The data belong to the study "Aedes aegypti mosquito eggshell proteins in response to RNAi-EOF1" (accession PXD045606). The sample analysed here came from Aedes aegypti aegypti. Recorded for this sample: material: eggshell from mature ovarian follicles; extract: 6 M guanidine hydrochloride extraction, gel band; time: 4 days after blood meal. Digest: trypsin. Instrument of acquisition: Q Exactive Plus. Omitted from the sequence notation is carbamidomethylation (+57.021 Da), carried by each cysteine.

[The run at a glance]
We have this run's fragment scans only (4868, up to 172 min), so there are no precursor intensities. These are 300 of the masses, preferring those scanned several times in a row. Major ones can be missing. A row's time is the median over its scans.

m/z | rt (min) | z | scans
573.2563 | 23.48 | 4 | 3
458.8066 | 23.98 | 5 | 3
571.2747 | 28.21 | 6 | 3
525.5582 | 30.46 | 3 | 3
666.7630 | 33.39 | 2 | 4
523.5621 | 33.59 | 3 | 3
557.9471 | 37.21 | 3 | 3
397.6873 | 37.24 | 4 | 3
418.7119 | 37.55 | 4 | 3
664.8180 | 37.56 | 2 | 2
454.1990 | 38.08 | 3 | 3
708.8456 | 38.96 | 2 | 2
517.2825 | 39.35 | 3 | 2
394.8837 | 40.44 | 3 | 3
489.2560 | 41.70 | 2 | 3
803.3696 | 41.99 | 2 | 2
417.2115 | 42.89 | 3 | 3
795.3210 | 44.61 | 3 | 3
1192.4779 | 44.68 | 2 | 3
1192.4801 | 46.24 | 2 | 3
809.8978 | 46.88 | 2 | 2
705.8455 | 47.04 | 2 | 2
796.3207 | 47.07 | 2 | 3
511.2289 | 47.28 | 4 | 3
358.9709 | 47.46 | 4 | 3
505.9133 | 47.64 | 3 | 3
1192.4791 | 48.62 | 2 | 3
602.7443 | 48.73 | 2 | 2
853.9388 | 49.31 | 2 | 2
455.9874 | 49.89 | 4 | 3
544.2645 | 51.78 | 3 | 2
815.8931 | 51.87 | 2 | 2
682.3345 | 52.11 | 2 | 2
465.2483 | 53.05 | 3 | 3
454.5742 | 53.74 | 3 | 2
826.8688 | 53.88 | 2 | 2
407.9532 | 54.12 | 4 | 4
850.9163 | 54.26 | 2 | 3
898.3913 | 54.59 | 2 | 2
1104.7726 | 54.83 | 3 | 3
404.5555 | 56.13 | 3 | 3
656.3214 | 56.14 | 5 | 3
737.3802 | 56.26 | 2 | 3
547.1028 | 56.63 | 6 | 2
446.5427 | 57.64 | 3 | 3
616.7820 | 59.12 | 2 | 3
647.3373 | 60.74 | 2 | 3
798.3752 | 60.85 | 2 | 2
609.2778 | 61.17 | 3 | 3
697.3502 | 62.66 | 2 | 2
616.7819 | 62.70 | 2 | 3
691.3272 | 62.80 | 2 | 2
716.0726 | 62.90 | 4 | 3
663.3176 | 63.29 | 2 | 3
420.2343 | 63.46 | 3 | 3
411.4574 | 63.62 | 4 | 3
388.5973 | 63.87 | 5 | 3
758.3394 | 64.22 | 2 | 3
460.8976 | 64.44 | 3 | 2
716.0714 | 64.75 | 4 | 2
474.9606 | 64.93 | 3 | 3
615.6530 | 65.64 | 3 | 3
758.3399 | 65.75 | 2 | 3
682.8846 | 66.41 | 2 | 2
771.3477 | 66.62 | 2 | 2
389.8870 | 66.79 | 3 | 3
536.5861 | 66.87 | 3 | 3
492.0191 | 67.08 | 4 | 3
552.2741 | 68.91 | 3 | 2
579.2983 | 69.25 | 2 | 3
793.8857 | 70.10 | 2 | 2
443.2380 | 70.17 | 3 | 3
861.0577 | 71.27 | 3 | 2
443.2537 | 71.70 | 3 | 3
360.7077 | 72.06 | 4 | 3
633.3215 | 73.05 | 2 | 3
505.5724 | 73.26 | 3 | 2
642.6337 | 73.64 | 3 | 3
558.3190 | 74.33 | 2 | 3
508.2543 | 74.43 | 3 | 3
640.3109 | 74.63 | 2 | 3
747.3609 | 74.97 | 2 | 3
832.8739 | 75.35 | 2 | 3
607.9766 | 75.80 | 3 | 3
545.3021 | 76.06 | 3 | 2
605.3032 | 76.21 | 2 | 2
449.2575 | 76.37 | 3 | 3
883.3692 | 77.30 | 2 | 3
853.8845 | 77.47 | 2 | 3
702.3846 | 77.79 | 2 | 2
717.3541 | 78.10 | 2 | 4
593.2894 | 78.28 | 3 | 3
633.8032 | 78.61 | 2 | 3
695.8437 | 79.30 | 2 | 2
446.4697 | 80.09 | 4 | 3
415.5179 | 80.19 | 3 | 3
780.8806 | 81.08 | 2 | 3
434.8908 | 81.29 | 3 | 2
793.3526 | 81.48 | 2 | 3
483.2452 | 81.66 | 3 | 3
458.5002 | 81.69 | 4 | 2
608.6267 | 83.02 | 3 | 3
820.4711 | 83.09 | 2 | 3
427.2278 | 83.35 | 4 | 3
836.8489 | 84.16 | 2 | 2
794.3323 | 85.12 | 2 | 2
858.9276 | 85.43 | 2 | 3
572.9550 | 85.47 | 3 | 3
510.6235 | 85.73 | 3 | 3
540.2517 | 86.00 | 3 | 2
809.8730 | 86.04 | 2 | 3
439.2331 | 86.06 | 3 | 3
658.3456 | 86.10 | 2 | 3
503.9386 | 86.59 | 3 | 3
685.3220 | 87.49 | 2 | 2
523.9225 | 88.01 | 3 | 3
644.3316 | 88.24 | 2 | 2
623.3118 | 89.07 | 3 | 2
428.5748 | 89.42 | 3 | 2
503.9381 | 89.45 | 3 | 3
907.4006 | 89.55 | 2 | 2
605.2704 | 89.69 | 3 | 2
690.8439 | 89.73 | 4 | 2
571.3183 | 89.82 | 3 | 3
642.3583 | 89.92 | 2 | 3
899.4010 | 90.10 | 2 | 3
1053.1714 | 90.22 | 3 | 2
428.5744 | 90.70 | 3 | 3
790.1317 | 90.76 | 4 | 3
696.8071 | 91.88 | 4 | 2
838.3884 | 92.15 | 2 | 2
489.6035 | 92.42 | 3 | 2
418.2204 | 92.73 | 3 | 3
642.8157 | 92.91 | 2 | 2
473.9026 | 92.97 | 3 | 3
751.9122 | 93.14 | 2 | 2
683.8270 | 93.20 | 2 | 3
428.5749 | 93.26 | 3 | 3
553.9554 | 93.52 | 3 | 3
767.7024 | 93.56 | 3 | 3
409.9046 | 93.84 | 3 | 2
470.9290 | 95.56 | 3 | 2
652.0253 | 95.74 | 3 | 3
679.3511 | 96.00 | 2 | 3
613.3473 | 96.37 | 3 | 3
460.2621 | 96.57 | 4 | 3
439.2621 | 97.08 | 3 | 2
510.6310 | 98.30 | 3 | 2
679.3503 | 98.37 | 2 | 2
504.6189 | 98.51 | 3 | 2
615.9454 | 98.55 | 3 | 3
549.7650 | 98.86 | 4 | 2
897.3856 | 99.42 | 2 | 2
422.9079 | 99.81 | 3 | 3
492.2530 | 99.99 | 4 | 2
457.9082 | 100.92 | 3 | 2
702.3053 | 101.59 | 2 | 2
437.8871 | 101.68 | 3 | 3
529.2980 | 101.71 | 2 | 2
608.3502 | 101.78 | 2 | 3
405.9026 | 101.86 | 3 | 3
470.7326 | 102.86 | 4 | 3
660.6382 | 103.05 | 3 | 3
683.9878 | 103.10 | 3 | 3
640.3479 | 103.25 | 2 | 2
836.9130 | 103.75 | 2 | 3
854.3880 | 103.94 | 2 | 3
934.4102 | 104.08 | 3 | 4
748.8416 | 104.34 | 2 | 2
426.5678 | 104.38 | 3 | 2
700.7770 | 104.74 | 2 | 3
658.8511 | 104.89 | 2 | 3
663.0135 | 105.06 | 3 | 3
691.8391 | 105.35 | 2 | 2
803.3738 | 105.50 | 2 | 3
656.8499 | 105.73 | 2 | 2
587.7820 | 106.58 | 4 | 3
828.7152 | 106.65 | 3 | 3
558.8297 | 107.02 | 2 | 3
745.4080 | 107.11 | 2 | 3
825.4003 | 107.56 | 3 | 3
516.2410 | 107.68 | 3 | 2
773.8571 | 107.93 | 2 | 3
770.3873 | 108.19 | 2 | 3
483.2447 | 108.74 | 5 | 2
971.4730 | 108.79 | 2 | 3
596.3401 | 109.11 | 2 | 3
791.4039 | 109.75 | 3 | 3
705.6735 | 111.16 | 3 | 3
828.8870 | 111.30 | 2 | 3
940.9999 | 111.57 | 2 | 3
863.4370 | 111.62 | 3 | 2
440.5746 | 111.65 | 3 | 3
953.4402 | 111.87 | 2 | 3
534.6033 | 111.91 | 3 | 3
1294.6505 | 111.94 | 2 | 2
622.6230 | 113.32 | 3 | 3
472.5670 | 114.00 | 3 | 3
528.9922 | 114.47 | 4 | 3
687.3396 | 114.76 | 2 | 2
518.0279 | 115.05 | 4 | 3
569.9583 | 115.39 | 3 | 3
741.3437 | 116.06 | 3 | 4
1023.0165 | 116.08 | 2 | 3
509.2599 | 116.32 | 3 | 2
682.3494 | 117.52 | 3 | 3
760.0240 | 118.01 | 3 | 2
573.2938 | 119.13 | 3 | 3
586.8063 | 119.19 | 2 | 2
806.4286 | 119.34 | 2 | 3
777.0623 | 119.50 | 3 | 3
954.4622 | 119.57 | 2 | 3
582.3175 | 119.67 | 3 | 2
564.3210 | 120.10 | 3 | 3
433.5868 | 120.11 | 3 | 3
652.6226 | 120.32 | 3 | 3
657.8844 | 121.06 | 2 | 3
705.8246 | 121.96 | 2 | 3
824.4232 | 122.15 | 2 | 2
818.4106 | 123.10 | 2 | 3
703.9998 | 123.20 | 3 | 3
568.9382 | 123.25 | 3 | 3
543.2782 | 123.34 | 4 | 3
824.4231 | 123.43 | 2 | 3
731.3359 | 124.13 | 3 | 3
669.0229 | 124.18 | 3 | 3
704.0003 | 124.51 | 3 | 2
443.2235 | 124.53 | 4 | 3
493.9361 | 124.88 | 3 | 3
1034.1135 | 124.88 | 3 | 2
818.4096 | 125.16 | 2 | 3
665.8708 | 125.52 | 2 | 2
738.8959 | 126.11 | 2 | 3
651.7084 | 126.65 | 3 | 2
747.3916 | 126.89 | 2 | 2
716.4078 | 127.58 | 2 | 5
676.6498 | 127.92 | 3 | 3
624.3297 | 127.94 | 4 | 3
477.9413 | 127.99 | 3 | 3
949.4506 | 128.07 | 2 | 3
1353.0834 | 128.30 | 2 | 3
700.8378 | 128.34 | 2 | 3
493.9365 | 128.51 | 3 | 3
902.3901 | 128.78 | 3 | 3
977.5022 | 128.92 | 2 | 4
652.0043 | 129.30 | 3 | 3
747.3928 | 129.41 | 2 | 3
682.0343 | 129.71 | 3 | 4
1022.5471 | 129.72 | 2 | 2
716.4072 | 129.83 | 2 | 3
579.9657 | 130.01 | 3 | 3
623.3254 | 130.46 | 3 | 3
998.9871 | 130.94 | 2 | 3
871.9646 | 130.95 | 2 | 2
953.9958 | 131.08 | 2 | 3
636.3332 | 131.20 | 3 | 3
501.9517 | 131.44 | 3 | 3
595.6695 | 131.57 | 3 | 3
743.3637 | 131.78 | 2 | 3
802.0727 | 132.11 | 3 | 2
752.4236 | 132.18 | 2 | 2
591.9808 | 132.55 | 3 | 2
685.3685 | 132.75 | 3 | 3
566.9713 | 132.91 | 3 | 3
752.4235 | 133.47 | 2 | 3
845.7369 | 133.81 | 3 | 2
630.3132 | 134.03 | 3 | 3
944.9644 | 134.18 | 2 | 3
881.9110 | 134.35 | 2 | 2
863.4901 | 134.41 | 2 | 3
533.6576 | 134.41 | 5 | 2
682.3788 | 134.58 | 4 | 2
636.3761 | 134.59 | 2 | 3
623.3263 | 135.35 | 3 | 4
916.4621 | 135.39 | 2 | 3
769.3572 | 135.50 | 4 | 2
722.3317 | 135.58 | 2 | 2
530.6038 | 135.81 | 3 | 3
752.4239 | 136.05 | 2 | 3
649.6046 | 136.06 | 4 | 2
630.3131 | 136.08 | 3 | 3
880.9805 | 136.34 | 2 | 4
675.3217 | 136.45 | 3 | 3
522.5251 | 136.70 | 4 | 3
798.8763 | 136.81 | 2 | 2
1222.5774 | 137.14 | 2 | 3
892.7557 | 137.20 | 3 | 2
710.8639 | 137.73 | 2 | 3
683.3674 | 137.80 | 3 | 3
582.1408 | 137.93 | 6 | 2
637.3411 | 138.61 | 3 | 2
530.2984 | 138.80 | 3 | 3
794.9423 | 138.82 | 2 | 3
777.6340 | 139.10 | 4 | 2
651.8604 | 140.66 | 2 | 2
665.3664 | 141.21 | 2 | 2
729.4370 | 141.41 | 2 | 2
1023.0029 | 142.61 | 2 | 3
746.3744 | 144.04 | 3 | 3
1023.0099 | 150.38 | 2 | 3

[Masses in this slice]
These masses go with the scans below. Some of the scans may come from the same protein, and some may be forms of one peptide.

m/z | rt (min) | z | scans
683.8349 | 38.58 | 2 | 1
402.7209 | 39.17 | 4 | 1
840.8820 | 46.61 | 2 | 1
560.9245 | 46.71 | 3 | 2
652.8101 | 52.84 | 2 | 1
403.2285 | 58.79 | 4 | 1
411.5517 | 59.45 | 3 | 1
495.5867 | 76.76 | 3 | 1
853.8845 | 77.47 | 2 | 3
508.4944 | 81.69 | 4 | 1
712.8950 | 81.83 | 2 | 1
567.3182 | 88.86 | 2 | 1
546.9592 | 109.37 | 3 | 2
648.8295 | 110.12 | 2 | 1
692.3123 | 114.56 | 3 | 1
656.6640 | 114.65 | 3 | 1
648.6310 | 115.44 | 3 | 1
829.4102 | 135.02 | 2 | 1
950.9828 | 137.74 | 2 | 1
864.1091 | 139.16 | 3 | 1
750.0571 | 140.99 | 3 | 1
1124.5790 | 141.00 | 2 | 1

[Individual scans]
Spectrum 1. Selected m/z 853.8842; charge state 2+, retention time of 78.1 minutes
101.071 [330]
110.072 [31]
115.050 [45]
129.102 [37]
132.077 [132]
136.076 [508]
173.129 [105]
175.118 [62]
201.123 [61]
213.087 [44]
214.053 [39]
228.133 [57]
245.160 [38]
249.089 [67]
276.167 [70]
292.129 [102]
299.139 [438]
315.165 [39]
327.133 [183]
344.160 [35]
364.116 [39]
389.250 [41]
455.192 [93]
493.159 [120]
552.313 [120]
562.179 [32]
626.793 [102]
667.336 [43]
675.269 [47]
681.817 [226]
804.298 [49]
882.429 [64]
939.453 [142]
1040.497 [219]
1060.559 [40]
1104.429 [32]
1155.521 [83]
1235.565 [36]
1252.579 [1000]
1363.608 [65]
Matched peaks:
y1+ 175.12
y2+ 276.17
y3+ 389.25
y4+ 552.31
y5+ 667.34
y7+ 882.43
y8+ 939.45
y9+ 1040.50
y10+ 1155.52
y11+ 1252.58
y11++ 626.79
b2+ 327.13
b3+ 455.19
y12-NH3+ 1363.61
y12-H2O++ 681.82
a2+ 299.14
internal-PD 213.09
internal-YQ 292.13
imm. Q 101.07
imm. Y 136.08
Suggested sequence: YYQPDTGSQDYITR
ID confidence: 99%
Alternatives: none
From: a variant or close relative of General odorant-binding protein 45 (Obp45, Q16S34)

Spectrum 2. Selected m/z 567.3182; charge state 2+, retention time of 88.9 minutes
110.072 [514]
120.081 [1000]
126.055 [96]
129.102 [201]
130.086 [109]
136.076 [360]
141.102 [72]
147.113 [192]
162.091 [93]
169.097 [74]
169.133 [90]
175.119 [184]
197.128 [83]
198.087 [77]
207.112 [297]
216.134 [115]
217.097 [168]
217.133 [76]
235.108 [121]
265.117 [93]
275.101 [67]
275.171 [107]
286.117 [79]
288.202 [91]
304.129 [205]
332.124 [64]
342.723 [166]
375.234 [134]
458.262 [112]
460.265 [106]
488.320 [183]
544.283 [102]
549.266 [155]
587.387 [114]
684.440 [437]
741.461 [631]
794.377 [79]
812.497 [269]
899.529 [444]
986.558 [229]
Matched peaks:
y1+ 175.12
y2+ 288.20
y3+ 375.23
y4+ 488.32
y5+ 587.39
y6+ 684.44
y6++ 342.72
y7+ 741.46
y8+ 812.50
y9+ 899.53
y10+ 986.56
b2+ 235.11
b2-H2O+ 217.10
b3-H2O+ 304.13
a2+ 207.11
internal-PV-CO 169.13
internal-PV 197.13
imm. F 120.08
Suggested sequence: FSSAGPVLSIR
ID confidence: 99%
Alternatives: none
From: Polyadenylate-binding protein (AaeL_AAEL010318, A6KVV6)

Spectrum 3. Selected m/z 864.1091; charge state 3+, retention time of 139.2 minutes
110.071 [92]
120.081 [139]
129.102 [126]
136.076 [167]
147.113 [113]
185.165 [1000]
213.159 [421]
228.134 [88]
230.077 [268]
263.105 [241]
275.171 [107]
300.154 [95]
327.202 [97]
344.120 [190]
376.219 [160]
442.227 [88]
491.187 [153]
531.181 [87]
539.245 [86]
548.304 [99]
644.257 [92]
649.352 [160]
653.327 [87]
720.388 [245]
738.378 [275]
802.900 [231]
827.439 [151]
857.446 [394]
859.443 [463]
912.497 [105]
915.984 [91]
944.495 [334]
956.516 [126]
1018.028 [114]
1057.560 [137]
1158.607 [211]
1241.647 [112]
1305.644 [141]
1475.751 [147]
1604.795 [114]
Matched peaks:
y1+ 147.11
y2+ 275.17
y3+ 376.22
y5+ 548.30
y6+ 649.35
y7+ 720.39
y8+ 857.45
y9+ 956.52
y10+ 1057.56
y11+ 1158.61
y12+ 1305.64
y12++ 653.33
y14+ 1475.75
y14++ 738.38
y15+ 1604.80
y15++ 802.90
y16++ 859.44
y17++ 915.98
y18++ 944.50
y19++ 1018.03
b2+ 213.16
b3+ 327.20
b4+ 442.23
y1-H2O+ 129.10
y12-CH4SO+ 1241.65
y16-CH4SO++ 827.44
y18-CH4SO++ 912.50
b5-NH3+ 539.25
a2+ 185.17
internal-IN 228.13
internal-ND 230.08
internal-LEG 300.15
internal-NDN 344.12
internal-NDNF 491.19
imm. H 110.07
imm. F 120.08
Suggested sequence: VINDNFGILEGLM[Oxidation]TTVHATTATQK
ID confidence: 99%
Alternatives: none
From: Glyceraldehyde-3-phosphate dehydrogenase (23687404, J9HYM2)

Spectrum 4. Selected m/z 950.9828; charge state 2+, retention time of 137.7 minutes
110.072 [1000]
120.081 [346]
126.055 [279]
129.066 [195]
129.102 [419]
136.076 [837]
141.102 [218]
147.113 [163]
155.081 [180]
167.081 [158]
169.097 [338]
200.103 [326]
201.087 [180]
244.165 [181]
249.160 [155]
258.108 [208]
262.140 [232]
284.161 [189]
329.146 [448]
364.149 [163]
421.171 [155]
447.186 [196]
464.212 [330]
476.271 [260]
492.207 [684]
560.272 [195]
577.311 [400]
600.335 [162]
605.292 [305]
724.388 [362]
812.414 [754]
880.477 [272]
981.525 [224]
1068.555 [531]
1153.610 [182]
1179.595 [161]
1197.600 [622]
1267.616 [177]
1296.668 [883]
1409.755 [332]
Matched peaks:
y1+ 147.11
y2+ 262.14
y4+ 476.27
y6+ 724.39
y8+ 880.48
y9+ 981.53
y10+ 1068.56
y11+ 1197.60
y12+ 1296.67
y13+ 1409.76
b2+ 129.07
b3+ 200.10
b4+ 329.15
b5+ 492.21
b6+ 605.29
y1-H2O+ 129.10
y11-H2O+ 1179.60
a5+ 464.21
internal-AE 201.09
internal-GAE 258.11
internal-AEY 364.15
internal-GAEY 421.17
imm. F 120.08
imm. Y 136.08
Suggested sequence: AGAEYIVESTGVFTTIDK
ID confidence: 99%
Alternatives: none
From: Glyceraldehyde-3-phosphate dehydrogenase (23687404, J9HYM2)

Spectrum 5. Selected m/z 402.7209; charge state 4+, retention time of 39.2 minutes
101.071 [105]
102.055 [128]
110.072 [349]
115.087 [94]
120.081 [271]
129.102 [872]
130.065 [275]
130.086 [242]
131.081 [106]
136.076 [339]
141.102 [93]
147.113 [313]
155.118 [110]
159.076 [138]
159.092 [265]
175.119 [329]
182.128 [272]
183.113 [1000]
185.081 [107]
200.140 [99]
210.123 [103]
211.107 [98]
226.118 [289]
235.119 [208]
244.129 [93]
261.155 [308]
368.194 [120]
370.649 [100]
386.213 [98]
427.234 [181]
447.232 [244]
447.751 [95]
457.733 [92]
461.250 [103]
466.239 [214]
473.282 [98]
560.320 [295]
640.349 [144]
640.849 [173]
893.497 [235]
Matched peaks:
y1+ 147.11
y2+ 261.16
y2++ 131.08
y3+ 447.23
y4+ 560.32
y7+ 893.50
y11++ 640.35
y11+++ 427.23
y1-H2O+ 129.10
y1-NH3+ 130.09
y2-NH3+ 244.13
b2-H2O+ 210.12
b2-NH3+ 211.11
b4-H2O+ 368.19
b9-H2O++ 466.24
a1+ 101.07
a2+ 200.14
imm. H 110.07
imm. W 159.09
y11++ isotope 640.85
Suggested sequence: QVTGSNKPHVLWNK
ID confidence: 90%
Alternatives: none
From: AAEL000442-PA (AaeL_AAEL000442, A0A1S4EVU5)

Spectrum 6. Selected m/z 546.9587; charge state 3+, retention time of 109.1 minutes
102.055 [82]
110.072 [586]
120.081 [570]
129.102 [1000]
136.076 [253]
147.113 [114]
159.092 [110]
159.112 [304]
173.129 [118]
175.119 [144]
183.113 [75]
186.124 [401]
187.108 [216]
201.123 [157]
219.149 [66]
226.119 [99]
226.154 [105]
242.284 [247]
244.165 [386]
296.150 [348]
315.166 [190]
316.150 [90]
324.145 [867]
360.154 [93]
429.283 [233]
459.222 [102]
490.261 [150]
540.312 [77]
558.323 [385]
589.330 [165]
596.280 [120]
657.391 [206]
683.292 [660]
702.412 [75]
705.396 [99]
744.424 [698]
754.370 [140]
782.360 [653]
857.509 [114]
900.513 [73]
Matched peaks:
y1+ 147.11
y2+ 244.17
y4+ 429.28
y5+ 558.32
y6+ 657.39
y7+ 744.42
y8+ 857.51
b2+ 324.15
b5+ 683.29
b6+ 782.36
y1-H2O+ 129.10
y2-H2O+ 226.15
y5-H2O+ 540.31
a2+ 296.15
a6+ 754.37
internal-SV-CO 159.11
internal-IS-CO 173.13
internal-IS-H2O 183.11
internal-GK 186.12
internal-SV 187.11
internal-IS 201.12
internal-EGK 315.17
internal-SVE 316.15
internal-PFD 360.15
internal-PFDV 459.22
imm. E 102.06
imm. H 110.07
imm. F 120.08
imm. W 159.09
Suggested sequence: HWPFDVISVEGKPK
ID confidence: 99%
Alternatives: none
From: Heat shock 70 kDa protein cognate 4 (110678734, Q1HQZ5)

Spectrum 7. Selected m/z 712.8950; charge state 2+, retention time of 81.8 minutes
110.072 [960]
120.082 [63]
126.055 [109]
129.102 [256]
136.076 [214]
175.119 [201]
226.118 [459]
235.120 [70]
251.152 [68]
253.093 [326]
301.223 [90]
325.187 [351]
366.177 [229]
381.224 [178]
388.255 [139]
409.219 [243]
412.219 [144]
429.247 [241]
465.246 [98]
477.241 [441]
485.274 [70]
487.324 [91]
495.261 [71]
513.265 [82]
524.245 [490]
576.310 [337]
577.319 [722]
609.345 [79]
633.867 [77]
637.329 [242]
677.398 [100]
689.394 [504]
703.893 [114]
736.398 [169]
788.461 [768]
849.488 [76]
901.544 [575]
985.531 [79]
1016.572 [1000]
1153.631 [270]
Matched peaks:
y1+ 175.12
y5+ 477.24
y6+ 576.31
y7+ 689.39
y8+ 788.46
y9+ 901.54
y10+ 1016.57
y11+ 1153.63
y11++ 577.32
y12++ 633.87
b4+ 409.22
b5+ 524.25
b6+ 637.33
b7+ 736.40
b8+ 849.49
a4+ 381.22
parent-H2O++ 703.89
internal-IH 251.15
internal-HD 253.09
internal-IHD 366.18
internal-HDIV 465.25
imm. H 110.07
Suggested sequence: ASIHDIVLVGGSTR
ID confidence: 99%
Alternatives: none
From: Heat shock 70 kDa protein cognate 4 (110678734, Q1HQZ5)

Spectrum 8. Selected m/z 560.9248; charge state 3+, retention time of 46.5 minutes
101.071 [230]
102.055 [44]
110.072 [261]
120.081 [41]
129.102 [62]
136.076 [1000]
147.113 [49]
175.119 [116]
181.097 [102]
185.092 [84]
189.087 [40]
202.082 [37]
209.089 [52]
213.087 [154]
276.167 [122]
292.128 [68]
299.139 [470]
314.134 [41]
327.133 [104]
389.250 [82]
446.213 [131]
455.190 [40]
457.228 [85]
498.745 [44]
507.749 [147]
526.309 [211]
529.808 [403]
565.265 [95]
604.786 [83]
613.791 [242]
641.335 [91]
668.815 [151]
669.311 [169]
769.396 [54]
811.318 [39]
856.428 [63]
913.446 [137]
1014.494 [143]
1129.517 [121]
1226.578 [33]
Matched peaks:
y1+ 175.12
y2+ 276.17
y3+ 389.25
y4+ 526.31
y5+ 641.34
y6+ 769.40
y7+ 856.43
y8+ 913.45
y8++ 457.23
y9+ 1014.49
y9++ 507.75
y10+ 1129.52
y10++ 565.27
y11+ 1226.58
y11++ 613.79
b2+ 327.13
b3+ 455.19
y9-H2O++ 498.75
y11-H2O++ 604.79
y12-H2O++ 668.82
y12-NH3++ 669.31
a2+ 299.14
internal-PD-CO 185.09
internal-PD 213.09
internal-YQ 292.13
internal-PDT 314.13
imm. Q 101.07
imm. H 110.07
imm. Y 136.08
Suggested sequence: YYQPDTGSQDHITR
ID confidence: 99%
Alternatives: none
From: General odorant-binding protein 45 (Obp45, Q16S34)

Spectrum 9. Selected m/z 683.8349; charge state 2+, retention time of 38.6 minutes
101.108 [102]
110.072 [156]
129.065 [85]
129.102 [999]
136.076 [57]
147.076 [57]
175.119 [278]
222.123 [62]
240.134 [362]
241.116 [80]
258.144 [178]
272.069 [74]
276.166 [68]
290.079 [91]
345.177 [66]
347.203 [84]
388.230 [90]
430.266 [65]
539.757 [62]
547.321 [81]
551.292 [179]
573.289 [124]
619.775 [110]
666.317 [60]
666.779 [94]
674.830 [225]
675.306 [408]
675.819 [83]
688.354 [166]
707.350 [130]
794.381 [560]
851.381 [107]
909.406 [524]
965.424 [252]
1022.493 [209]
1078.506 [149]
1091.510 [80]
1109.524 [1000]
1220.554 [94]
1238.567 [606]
Matched peaks:
y1+ 175.12
y2+ 276.17
y3+ 347.20
y5+ 547.32
y6+ 707.35
y7+ 794.38
y8+ 909.41
y9+ 1022.49
y10+ 1109.52
y11+ 1238.57
b2+ 258.14
b3+ 345.18
b5+ 573.29
b10+ 1091.51
y11-H2O+ 1220.55
b2-H2O+ 240.13
b2-NH3+ 241.12
a1+ 101.11
parent-H2O++ 674.83
Suggested sequence: KESLDSCSLATR
ID confidence: 99%
Alternatives: none
From: General odorant-binding protein 45 (Obp45, Q16S34)

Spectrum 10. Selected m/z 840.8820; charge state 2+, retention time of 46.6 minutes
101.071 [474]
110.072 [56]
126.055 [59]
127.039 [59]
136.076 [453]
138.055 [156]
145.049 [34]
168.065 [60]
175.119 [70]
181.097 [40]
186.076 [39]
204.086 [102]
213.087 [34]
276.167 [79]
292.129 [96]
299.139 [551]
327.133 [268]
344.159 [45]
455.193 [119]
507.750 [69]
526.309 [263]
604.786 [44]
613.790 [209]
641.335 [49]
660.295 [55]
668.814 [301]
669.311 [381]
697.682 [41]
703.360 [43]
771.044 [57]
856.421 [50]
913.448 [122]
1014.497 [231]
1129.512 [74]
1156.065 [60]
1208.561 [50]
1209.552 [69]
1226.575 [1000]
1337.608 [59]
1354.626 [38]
Same neutral mass as scan 8, at another charge and at about the same time. The peaks in common include scan 8's y5+, y7+, y8+, y9+, y9++, y10+, y11+ and y11++.
Matched peaks:
y1+ 175.12
y2+ 276.17
y4+ 526.31
y5+ 641.34
y7+ 856.42
y8+ 913.45
y9+ 1014.50
y9++ 507.75
y10+ 1129.51
y11+ 1226.58
y11++ 613.79
y12+ 1354.63
b2+ 327.13
b3+ 455.19
y11-H2O+ 1208.56
y11-NH3+ 1209.55
y11-H2O++ 604.79
y12-NH3+ 1337.61
y12-H2O++ 668.81
y12-NH3++ 669.31
a2+ 299.14
internal-PD 213.09
internal-YQ 292.13
imm. Q 101.07
imm. H 110.07
imm. Y 136.08
Suggested sequence: YYQPDTGSQDHITR
ID confidence: 99%
Alternatives: none
From: General odorant-binding protein 45 (Obp45, Q16S34)

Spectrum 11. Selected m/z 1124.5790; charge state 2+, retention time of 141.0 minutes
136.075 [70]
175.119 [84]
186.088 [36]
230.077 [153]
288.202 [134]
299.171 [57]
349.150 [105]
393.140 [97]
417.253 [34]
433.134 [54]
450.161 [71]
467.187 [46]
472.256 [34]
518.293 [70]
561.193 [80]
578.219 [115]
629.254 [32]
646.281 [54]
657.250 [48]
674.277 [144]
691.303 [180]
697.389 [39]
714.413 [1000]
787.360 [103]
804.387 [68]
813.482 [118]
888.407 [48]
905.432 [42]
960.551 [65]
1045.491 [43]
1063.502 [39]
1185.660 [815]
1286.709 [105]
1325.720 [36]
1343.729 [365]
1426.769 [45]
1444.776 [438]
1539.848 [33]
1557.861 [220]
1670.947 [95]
Matched peaks:
y1+ 175.12
y2+ 288.20
y4+ 518.29
y6+ 714.41
y7+ 813.48
y8+ 960.55
y10+ 1185.66
y11+ 1286.71
y12+ 1343.73
y13+ 1444.78
y14+ 1557.86
y15+ 1670.95
b2+ 230.08
b3+ 393.14
b4+ 450.16
b5+ 578.22
b6+ 691.30
b7+ 804.39
b8+ 905.43
b10+ 1063.50
y6-NH3+ 697.39
y12-H2O+ 1325.72
y13-H2O+ 1426.77
y14-H2O+ 1539.85
b4-NH3+ 433.13
b5-NH3+ 561.19
b6-NH3+ 674.28
b7-NH3+ 787.36
b8-NH3+ 888.41
b10-H2O+ 1045.49
internal-GQ 186.09
internal-GQL 299.17
internal-YGQ 349.15
internal-PQFV 472.26
imm. Y 136.08
Suggested sequence: DNYGQLLTGTPQFVPVTEIR
ID confidence: 99%
Alternatives: none
From: General odorant-binding protein 45 (Obp45, Q16S34)

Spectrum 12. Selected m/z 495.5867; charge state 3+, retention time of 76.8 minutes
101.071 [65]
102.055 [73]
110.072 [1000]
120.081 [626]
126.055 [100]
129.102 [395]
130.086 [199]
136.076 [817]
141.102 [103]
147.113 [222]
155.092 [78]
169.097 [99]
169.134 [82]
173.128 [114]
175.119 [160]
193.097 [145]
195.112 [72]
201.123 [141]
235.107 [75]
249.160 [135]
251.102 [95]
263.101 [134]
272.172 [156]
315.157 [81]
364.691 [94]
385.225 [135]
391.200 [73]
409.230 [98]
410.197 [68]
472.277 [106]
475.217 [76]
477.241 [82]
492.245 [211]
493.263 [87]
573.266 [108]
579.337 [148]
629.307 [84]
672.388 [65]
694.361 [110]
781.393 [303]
Matched peaks:
y1+ 175.12
y2+ 272.17
y3+ 409.23
y5+ 579.34
y6+ 694.36
y7+ 781.39
y7++ 391.20
b5-H2O+ 573.27
a1+ 101.07
internal-IS-CO 173.13
internal-IS 201.12
imm. H 110.07
imm. Y 136.08
Suggested sequence: QADLYISDGLHPR
ID confidence: 99%
Alternatives: none
From: AAEL006946-PA (AaeL_AAEL006946, A0A1S4FF70)

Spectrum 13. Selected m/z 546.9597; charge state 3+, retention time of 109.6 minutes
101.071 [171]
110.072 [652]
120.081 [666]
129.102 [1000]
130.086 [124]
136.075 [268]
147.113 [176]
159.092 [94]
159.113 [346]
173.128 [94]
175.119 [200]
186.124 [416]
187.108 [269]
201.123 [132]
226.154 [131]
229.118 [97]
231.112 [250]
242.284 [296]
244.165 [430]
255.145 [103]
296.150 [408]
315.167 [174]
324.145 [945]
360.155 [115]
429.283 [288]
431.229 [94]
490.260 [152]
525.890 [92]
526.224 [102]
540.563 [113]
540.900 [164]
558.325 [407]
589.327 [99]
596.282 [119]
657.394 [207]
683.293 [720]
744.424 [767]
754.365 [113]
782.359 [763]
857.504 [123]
Same precursor as scan 6. The peaks in common include scan 6's b6+, y1+, y2+, y4+, y5+, y6+, y7+ and y8+.
Matched peaks:
y1+ 147.11
y2+ 244.17
y4+ 429.28
y5+ 558.33
y6+ 657.39
y7+ 744.42
y8+ 857.50
b2+ 324.15
b5+ 683.29
b6+ 782.36
y1-H2O+ 129.10
y1-NH3+ 130.09
y2-H2O+ 226.15
a2+ 296.15
a6+ 754.37
internal-SV-CO 159.11
internal-IS-CO 173.13
internal-GK 186.12
internal-SV 187.11
internal-IS 201.12
internal-VE 229.12
internal-EGK 315.17
internal-PFD 360.16
imm. H 110.07
imm. F 120.08
imm. W 159.09
Suggested sequence: HWPFDVISVEGKPK
ID confidence: 99%
Alternatives: none
From: Heat shock 70 kDa protein cognate 4 (110678734, Q1HQZ5)

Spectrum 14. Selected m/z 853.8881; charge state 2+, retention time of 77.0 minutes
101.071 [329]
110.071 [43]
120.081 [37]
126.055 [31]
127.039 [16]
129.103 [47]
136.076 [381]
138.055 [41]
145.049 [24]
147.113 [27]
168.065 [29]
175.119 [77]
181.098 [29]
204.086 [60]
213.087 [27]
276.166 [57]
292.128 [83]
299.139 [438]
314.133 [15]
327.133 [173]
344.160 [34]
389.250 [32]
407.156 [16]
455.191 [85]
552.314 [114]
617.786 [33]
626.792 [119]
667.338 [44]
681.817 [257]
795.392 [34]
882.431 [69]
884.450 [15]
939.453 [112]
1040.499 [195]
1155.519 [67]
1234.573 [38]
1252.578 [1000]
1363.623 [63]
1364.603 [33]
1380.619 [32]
Same precursor as scan 1. Recurring here: that scan's y4+, y5+, y7+, y8+, y9+, y10+, y11+ and y11++.
Matched peaks:
y1+ 175.12
y2+ 276.17
y3+ 389.25
y4+ 552.31
y5+ 667.34
y6+ 795.39
y7+ 882.43
y8+ 939.45
y9+ 1040.50
y10+ 1155.52
y11+ 1252.58
y11++ 626.79
b2+ 327.13
b3+ 455.19
y11-H2O+ 1234.57
y11-H2O++ 617.79
y12-NH3+ 1363.62
y12-H2O++ 681.82
a2+ 299.14
internal-PD 213.09
internal-YQ 292.13
internal-PDT 314.13
internal-QDY 407.16
imm. Q 101.07
imm. Y 136.08
Suggested sequence: YYQPDTGSQDYITR
ID confidence: 99%
Alternatives: none
From: a variant or close relative of General odorant-binding protein 45 (Obp45, Q16S34)

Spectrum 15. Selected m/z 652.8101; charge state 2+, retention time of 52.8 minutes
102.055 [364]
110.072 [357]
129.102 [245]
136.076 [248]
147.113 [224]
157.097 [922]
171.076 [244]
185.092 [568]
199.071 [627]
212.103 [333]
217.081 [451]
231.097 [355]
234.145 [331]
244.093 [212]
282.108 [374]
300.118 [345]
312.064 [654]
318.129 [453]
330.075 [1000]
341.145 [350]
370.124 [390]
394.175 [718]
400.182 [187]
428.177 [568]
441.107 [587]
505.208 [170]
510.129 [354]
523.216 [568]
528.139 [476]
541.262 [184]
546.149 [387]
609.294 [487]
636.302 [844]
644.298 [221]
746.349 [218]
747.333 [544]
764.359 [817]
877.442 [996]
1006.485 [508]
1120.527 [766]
Matched peaks:
y1+ 147.11
y2+ 234.15
y3+ 394.18
y4+ 523.22
y5+ 636.30
y6+ 764.36
y7+ 877.44
y8+ 1006.49
y9+ 1120.53
y10++ 609.29
b2+ 185.09
b4+ 428.18
b5+ 541.26
y1-H2O+ 129.10
y4-H2O+ 505.21
y6-H2O+ 746.35
y6-NH3+ 747.33
b3-NH3+ 282.11
a2+ 157.10
a4+ 400.18
parent-NH3++ 644.30
internal-PN 212.10
internal-NE 244.09
internal-PNE 341.15
imm. E 102.06
Suggested sequence: SPNELQLECSK
ID confidence: 99%
Alternatives: none
From: General odorant-binding protein 45 (Obp45, Q16S34)

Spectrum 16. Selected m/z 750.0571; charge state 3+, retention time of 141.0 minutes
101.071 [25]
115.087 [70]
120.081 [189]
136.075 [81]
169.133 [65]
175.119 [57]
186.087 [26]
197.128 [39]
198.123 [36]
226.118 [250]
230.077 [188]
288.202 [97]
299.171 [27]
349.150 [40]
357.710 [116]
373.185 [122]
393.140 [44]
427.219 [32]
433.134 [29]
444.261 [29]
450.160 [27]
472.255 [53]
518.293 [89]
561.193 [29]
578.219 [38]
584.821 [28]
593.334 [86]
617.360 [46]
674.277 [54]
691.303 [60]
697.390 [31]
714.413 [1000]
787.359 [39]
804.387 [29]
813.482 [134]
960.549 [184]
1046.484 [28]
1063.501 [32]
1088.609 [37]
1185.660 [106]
Same neutral mass as scan 11, in a different charge state and at about the same time. Shared peaks include scan 11's b10+, y1+, y2+, y4+, y6+, y7+, y8+ and y10+.
Matched peaks:
y1+ 175.12
y2+ 288.20
y4+ 518.29
y5+ 617.36
y6+ 714.41
y6++ 357.71
y7+ 813.48
y8+ 960.55
y9+ 1088.61
y10+ 1185.66
y10++ 593.33
b2+ 230.08
b3+ 393.14
b4+ 450.16
b5+ 578.22
b6+ 691.30
b7+ 804.39
b10+ 1063.50
y6-NH3+ 697.39
y10-NH3++ 584.82
b4-NH3+ 433.13
b5-NH3+ 561.19
b6-NH3+ 674.28
b7-NH3+ 787.36
b10-NH3+ 1046.48
internal-VP-CO 169.13
internal-GQ 186.09
internal-VP 197.13
internal-PQ-CO 198.12
internal-PQ 226.12
internal-GQL 299.17
internal-YGQ 349.15
internal-PQF 373.19
internal-PVTE 427.22
internal-PQFV 472.26
imm. Q 101.07
imm. F 120.08
imm. Y 136.08
Suggested sequence: DNYGQLLTGTPQFVPVTEIR
ID confidence: 99%
Alternatives: none
From: General odorant-binding protein 45 (Obp45, Q16S34)

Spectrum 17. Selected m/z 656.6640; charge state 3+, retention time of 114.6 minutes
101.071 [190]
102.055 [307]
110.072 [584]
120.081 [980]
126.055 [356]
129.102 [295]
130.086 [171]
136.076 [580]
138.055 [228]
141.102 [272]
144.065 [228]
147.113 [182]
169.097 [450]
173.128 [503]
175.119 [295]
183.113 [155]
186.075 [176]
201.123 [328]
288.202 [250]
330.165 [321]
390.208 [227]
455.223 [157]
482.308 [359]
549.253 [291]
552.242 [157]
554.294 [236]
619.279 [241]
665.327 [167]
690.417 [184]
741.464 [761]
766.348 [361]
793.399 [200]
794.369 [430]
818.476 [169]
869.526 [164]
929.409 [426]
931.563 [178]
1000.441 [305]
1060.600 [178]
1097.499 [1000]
Matched peaks:
y1+ 175.12
y3+ 390.21
y5+ 619.28
y6+ 766.35
y7+ 929.41
y8+ 1000.44
y9+ 1097.50
y9++ 549.25
b2+ 201.12
b2-H2O+ 183.11
b5-H2O+ 455.22
b6-H2O+ 554.29
a2+ 173.13
internal-PA-CO 141.10
internal-PA 169.10
imm. Q 101.07
imm. F 120.08
imm. Y 136.08
Suggested sequence: TVSNAVVTVPAYFNDSQR
ID confidence: 90%
Alternatives: none
From: Heat shock 70 kDa protein cognate 4 (110678734, Q1HQZ5)

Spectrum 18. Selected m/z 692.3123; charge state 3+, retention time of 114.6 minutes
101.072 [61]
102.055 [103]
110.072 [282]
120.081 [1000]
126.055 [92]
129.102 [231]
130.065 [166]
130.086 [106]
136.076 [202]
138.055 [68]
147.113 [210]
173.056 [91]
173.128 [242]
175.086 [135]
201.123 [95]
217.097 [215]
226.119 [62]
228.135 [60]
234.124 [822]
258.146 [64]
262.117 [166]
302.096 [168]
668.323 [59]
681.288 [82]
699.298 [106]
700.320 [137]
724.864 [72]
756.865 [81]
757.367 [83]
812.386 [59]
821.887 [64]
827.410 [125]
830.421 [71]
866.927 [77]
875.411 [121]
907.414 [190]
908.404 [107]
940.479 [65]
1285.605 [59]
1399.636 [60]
Matched peaks:
y1+ 147.11
y5+ 699.30
y6+ 827.41
y7+ 940.48
y10+ 1285.61
y11+ 1399.64
y11++ 700.32
y12++ 756.87
y15++ 907.41
b2+ 262.12
y1-H2O+ 129.10
y1-NH3+ 130.09
y2-H2O+ 258.15
y5-H2O+ 681.29
y11-CH4SO++ 668.32
y12-CH4SO++ 724.86
y13-H2O++ 812.39
y15-CH4SO++ 875.41
a2+ 234.12
internal-GD 173.06
internal-LN 228.14
internal-GDE 302.10
imm. E 102.06
imm. F 120.08
y12++ isotope 757.37
Suggested sequence: NFGDELNDETLKEM[Oxidation]FEK
ID confidence: 99%
Alternatives: none
From: Polyadenylate-binding protein (AaeL_AAEL010318, A6KVV6)

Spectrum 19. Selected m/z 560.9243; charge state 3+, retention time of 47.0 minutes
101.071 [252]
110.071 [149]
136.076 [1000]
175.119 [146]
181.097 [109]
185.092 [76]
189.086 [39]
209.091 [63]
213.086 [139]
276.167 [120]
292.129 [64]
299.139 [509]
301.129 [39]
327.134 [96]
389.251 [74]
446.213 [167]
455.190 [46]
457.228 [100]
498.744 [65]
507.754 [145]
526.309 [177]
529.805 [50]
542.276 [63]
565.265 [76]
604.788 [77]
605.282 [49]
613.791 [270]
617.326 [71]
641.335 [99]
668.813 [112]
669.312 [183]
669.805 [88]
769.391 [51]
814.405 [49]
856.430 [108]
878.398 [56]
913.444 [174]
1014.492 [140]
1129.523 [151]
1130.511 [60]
Same precursor as scan 8. Shared peaks include that scan's y7+, y8+, y8++, y9+, y9++, y10+, y10++ and y11++.
Matched peaks:
y1+ 175.12
y2+ 276.17
y3+ 389.25
y4+ 526.31
y5+ 641.34
y6+ 769.39
y7+ 856.43
y8+ 913.44
y8++ 457.23
y9+ 1014.49
y9++ 507.75
y10+ 1129.52
y10++ 565.27
y11++ 613.79
b2+ 327.13
b3+ 455.19
y9-H2O++ 498.74
y11-H2O++ 604.79
y11-NH3++ 605.28
y12-H2O++ 668.81
y12-NH3++ 669.31
a2+ 299.14
internal-PD-CO 185.09
internal-PD 213.09
internal-YQ 292.13
imm. Q 101.07
imm. H 110.07
imm. Y 136.08
Suggested sequence: YYQPDTGSQDHITR
ID confidence: 99%
Alternatives: none
From: General odorant-binding protein 45 (Obp45, Q16S34)

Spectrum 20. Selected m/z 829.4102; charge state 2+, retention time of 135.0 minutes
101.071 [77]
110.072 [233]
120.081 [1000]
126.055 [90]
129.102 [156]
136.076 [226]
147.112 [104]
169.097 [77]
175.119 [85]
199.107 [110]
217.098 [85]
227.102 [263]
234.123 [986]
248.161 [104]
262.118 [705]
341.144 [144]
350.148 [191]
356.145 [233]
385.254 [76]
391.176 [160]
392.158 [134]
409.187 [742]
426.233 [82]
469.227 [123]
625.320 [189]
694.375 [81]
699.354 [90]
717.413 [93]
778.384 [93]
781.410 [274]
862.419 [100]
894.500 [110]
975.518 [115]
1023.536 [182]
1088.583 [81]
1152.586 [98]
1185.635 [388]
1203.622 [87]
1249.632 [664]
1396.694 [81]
Matched peaks:
y1+ 147.11
y2+ 248.16
y6+ 694.38
y7+ 781.41
y8+ 894.50
y9+ 1023.54
y10+ 1152.59
y11+ 1249.63
y11++ 625.32
y12+ 1396.69
b2+ 262.12
b3+ 409.19
y1-H2O+ 129.10
y7-CH4SO+ 717.41
y10-CH4SO+ 1088.58
y11-CH4SO+ 1185.64
b3-H2O+ 391.18
b3-NH3+ 392.16
a2+ 234.12
internal-PE-CO 199.11
internal-PE 227.10
internal-PEE 356.15
internal-PEEI 469.23
imm. F 120.08
Suggested sequence: NFFPEEISSM[Oxidation]VLTK
ID confidence: 99%
Alternatives: none
From: Heat shock 70 kDa protein cognate 4 (110678734, Q1HQZ5)

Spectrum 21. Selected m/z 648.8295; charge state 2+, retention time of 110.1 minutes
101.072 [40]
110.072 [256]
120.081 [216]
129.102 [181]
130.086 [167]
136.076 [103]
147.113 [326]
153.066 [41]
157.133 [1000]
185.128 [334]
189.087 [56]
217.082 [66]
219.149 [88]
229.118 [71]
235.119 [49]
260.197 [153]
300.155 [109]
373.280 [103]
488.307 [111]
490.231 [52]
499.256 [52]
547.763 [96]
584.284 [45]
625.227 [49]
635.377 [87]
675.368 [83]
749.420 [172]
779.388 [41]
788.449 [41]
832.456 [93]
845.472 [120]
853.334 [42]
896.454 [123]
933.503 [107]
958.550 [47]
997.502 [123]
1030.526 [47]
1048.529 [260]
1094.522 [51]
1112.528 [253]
Matched peaks:
y1+ 147.11
y2+ 260.20
y3+ 373.28
y4+ 488.31
y5+ 635.38
y6+ 749.42
y7+ 896.45
y8+ 997.50
y8++ 499.26
y9+ 1112.53
b2+ 185.13
b3+ 300.16
y1-H2O+ 129.10
y1-NH3+ 130.09
y7-CH4SO+ 832.46
y8-CH4SO+ 933.50
y9-CH4SO+ 1048.53
y9-H2O+ 1094.52
y9-H2O++ 547.76
a2+ 157.13
internal-DT-CO 189.09
internal-DT 217.08
internal-LD 229.12
internal-NFDL 490.23
imm. F 120.08
Suggested sequence: ALDTM[Oxidation]NFDLIK
ID confidence: 99%
Alternatives: none
From: Polyadenylate-binding protein (AaeL_AAEL010318, A6KVV6)
Likely also present: VFQQCSSM[Oxidation]LGLSNDVLK [z=3] - y6+ 675.37, y7+ 788.45, y8+ 845.47, y9+ 958.55

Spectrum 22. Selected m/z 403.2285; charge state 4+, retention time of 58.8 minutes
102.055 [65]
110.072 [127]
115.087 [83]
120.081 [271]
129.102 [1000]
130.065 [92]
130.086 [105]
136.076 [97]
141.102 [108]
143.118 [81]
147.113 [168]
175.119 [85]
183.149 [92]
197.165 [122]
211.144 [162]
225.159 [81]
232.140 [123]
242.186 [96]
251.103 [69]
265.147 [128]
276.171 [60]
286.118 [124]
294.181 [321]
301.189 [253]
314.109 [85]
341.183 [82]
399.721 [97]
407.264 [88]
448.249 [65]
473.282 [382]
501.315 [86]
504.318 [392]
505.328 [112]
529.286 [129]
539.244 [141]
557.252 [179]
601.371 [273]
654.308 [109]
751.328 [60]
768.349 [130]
Matched peaks:
y1+ 147.11
y2+ 294.18
y3+ 407.26
y4+ 504.32
y5+ 601.37
y5++ 301.19
b2+ 242.19
b7++ 399.72
b8++ 448.25
y1-H2O+ 129.10
y1-NH3+ 130.09
y2-H2O+ 276.17
b2-NH3+ 225.16
internal-KDP 341.18
internal-PSEKD 557.25
internal-PSEKDP 654.31
imm. E 102.06
imm. F 120.08
Suggested sequence: KLPSEKDPNPPLFK
ID confidence: 99%
Alternatives: none
From: 60S ribosomal protein L18a (AaeL_AAEL006785, A0A1S4FEM4)

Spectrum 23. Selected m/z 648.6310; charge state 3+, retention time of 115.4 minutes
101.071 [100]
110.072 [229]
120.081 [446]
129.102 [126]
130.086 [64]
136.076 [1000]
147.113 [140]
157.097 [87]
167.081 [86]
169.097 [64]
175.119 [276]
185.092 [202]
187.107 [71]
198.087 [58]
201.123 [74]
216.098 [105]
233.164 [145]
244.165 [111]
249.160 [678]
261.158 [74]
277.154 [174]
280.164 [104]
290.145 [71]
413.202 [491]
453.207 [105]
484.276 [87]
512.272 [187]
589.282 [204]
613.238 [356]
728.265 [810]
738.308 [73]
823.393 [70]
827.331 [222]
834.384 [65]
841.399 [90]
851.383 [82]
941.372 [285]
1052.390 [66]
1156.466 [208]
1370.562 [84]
Matched peaks:
y1+ 175.12
y2+ 290.15
y3+ 453.21
y4+ 613.24
y5+ 728.27
y6+ 827.33
y7+ 941.37
y9+ 1156.47
y11+ 1370.56
b2+ 277.15
a2+ 249.16
internal-PS-CO 157.10
internal-PS-H2O 167.08
internal-VS-H2O 169.10
internal-PS 185.09
internal-VS 187.11
internal-SQ-H2O 198.09
internal-SI 201.12
internal-SQ 216.10
internal-PSID 413.20
internal-PSIDV 512.27
imm. Q 101.07
imm. Y 136.08
Suggested sequence: YLPSIDVSQNVDCYDR
ID confidence: 99%
Alternatives: none
From: General odorant-binding protein 45 (Obp45, Q16S34)

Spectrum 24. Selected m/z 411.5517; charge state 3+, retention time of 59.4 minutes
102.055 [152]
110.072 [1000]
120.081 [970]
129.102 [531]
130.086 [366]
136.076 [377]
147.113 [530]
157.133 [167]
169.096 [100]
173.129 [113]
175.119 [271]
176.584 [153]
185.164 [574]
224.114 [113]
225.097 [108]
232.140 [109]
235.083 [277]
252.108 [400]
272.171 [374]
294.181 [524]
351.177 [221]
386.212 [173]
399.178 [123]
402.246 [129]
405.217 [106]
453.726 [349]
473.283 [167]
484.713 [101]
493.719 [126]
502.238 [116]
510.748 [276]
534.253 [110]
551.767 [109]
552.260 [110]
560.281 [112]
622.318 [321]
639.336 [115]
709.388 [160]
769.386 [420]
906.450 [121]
Matched peaks:
y1+ 147.11
y2+ 294.18
y5+ 622.32
y6+ 769.39
y7+ 906.45
y7++ 453.73
y8++ 510.75
y9++ 560.28
y1-H2O+ 129.10
y1-NH3+ 130.09
y4-NH3+ 534.25
y8-NH3++ 502.24
y9-NH3++ 551.77
a2+ 185.16
internal-NH-CO 224.11
internal-NH 252.11
internal-VNH 351.18
internal-NHF 399.18
imm. E 102.06
imm. H 110.07
imm. F 120.08
Suggested sequence: LVNHFAQEFK
ID confidence: 99%
Alternatives: none
From: Heat shock 70 kDa protein cognate 4 (110678734, Q1HQZ5)

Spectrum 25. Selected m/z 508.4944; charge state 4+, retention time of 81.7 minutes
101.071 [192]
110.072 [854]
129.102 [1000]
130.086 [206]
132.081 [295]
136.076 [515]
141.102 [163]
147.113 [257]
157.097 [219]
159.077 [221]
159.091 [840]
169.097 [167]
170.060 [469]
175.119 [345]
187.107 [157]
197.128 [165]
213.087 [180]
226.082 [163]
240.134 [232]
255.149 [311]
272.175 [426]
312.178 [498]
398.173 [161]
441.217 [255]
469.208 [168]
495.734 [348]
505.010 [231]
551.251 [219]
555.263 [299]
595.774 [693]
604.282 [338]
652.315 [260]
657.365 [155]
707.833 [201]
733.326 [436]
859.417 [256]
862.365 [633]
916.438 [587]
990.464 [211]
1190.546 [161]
Matched peaks:
y1+ 175.12
y2+ 312.18
y3+ 441.22
y4+ 604.28
y5+ 733.33
y6+ 862.37
y7+ 990.46
y7++ 495.73
y9+ 1190.55
y9++ 595.77
y10++ 652.32
y8-H2O++ 551.25
y11-NH3++ 707.83
a2+ 272.18
imm. Q 101.07
imm. H 110.07
imm. Y 136.08
imm. W 159.09
Suggested sequence: WLDANQLAEKEEYEHR
ID confidence: 99%
Alternatives: none
From: Heat shock 70 kDa protein cognate 4 (110678734, Q1HQZ5)

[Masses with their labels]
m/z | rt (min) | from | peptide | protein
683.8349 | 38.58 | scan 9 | KESLDSCSLATR | Obp45
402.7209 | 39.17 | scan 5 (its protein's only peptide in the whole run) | QVTGSNKPHVLWNK | AAEL000442-PA (A0A1S4EVU5) (rests on one peptide)
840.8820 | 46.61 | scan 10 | YYQPDTGSQDHITR | Obp45
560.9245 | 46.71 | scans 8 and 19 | YYQPDTGSQDHITR | Obp45
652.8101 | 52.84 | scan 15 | SPNELQLECSK | Obp45
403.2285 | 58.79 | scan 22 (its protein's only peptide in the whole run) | KLPSEKDPNPPLFK | 60S ribosomal protein L18a (A0A1S4FEM4) (rests on one peptide)
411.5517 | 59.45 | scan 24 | LVNHFAQEFK | Heat shock 70 kDa protein cognate 4 (Q1HQZ5)
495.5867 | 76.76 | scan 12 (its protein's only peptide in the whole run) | QADLYISDGLHPR | AAEL006946-PA (A0A1S4FF70) (rests on one peptide)
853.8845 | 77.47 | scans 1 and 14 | YYQPDTGSQDYITR | a variant or close relative of Obp45
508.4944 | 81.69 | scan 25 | WLDANQLAEKEEYEHR | Heat shock 70 kDa protein cognate 4 (Q1HQZ5)
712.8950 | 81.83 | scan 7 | ASIHDIVLVGGSTR | Heat shock 70 kDa protein cognate 4 (Q1HQZ5)
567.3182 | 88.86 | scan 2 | FSSAGPVLSIR | Polyadenylate-binding protein (A6KVV6)
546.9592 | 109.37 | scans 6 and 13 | HWPFDVISVEGKPK | Heat shock 70 kDa protein cognate 4 (Q1HQZ5)
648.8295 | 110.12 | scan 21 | ALDTM[Oxidation]NFDLIK | Polyadenylate-binding protein (A6KVV6)
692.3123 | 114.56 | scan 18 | NFGDELNDETLKEM[Oxidation]FEK | Polyadenylate-binding protein (A6KVV6)
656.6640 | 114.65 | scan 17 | TVSNAVVTVPAYFNDSQR | Heat shock 70 kDa protein cognate 4 (Q1HQZ5)
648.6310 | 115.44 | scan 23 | YLPSIDVSQNVDCYDR | Obp45
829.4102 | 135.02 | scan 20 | NFFPEEISSM[Oxidation]VLTK | Heat shock 70 kDa protein cognate 4 (Q1HQZ5)
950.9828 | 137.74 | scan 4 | AGAEYIVESTGVFTTIDK | Glyceraldehyde-3-phosphate dehydrogenase (J9HYM2)
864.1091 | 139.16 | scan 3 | VINDNFGILEGLM[Oxidation]TTVHATTATQK | Glyceraldehyde-3-phosphate dehydrogenase (J9HYM2)
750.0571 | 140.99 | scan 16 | DNYGQLLTGTPQFVPVTEIR | Obp45
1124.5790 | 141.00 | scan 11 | DNYGQLLTGTPQFVPVTEIR | Obp45

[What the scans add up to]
- Scans 1, 8, 9, 10, 11, 14, 15, 16, 19 and 23: 6 peptides of General odorant-binding protein 45 (Obp45, Q16S34) or of its close relatives.
- Scans 2, 18 and 21: 3 peptides of Polyadenylate-binding protein (AaeL_AAEL010318, A6KVV6). These scans cover residues 22-32, 59-69 and 189-205 of its 628 residues.
- Scans 3 and 4: 2 peptides of Glyceraldehyde-3-phosphate dehydrogenase (23687404, J9HYM2). These scans cover residues 87-104 and 160-183 of its 332 residues.
- Scans 6, 7, 13, 17, 20, 24 and 25: 6 peptides of Heat shock 70 kDa protein cognate 4 (110678734, Q1HQZ5). These scans cover residues 89-102, 113-126, 138-155, 237-246, 329-342 and 580-595 of its 651 residues.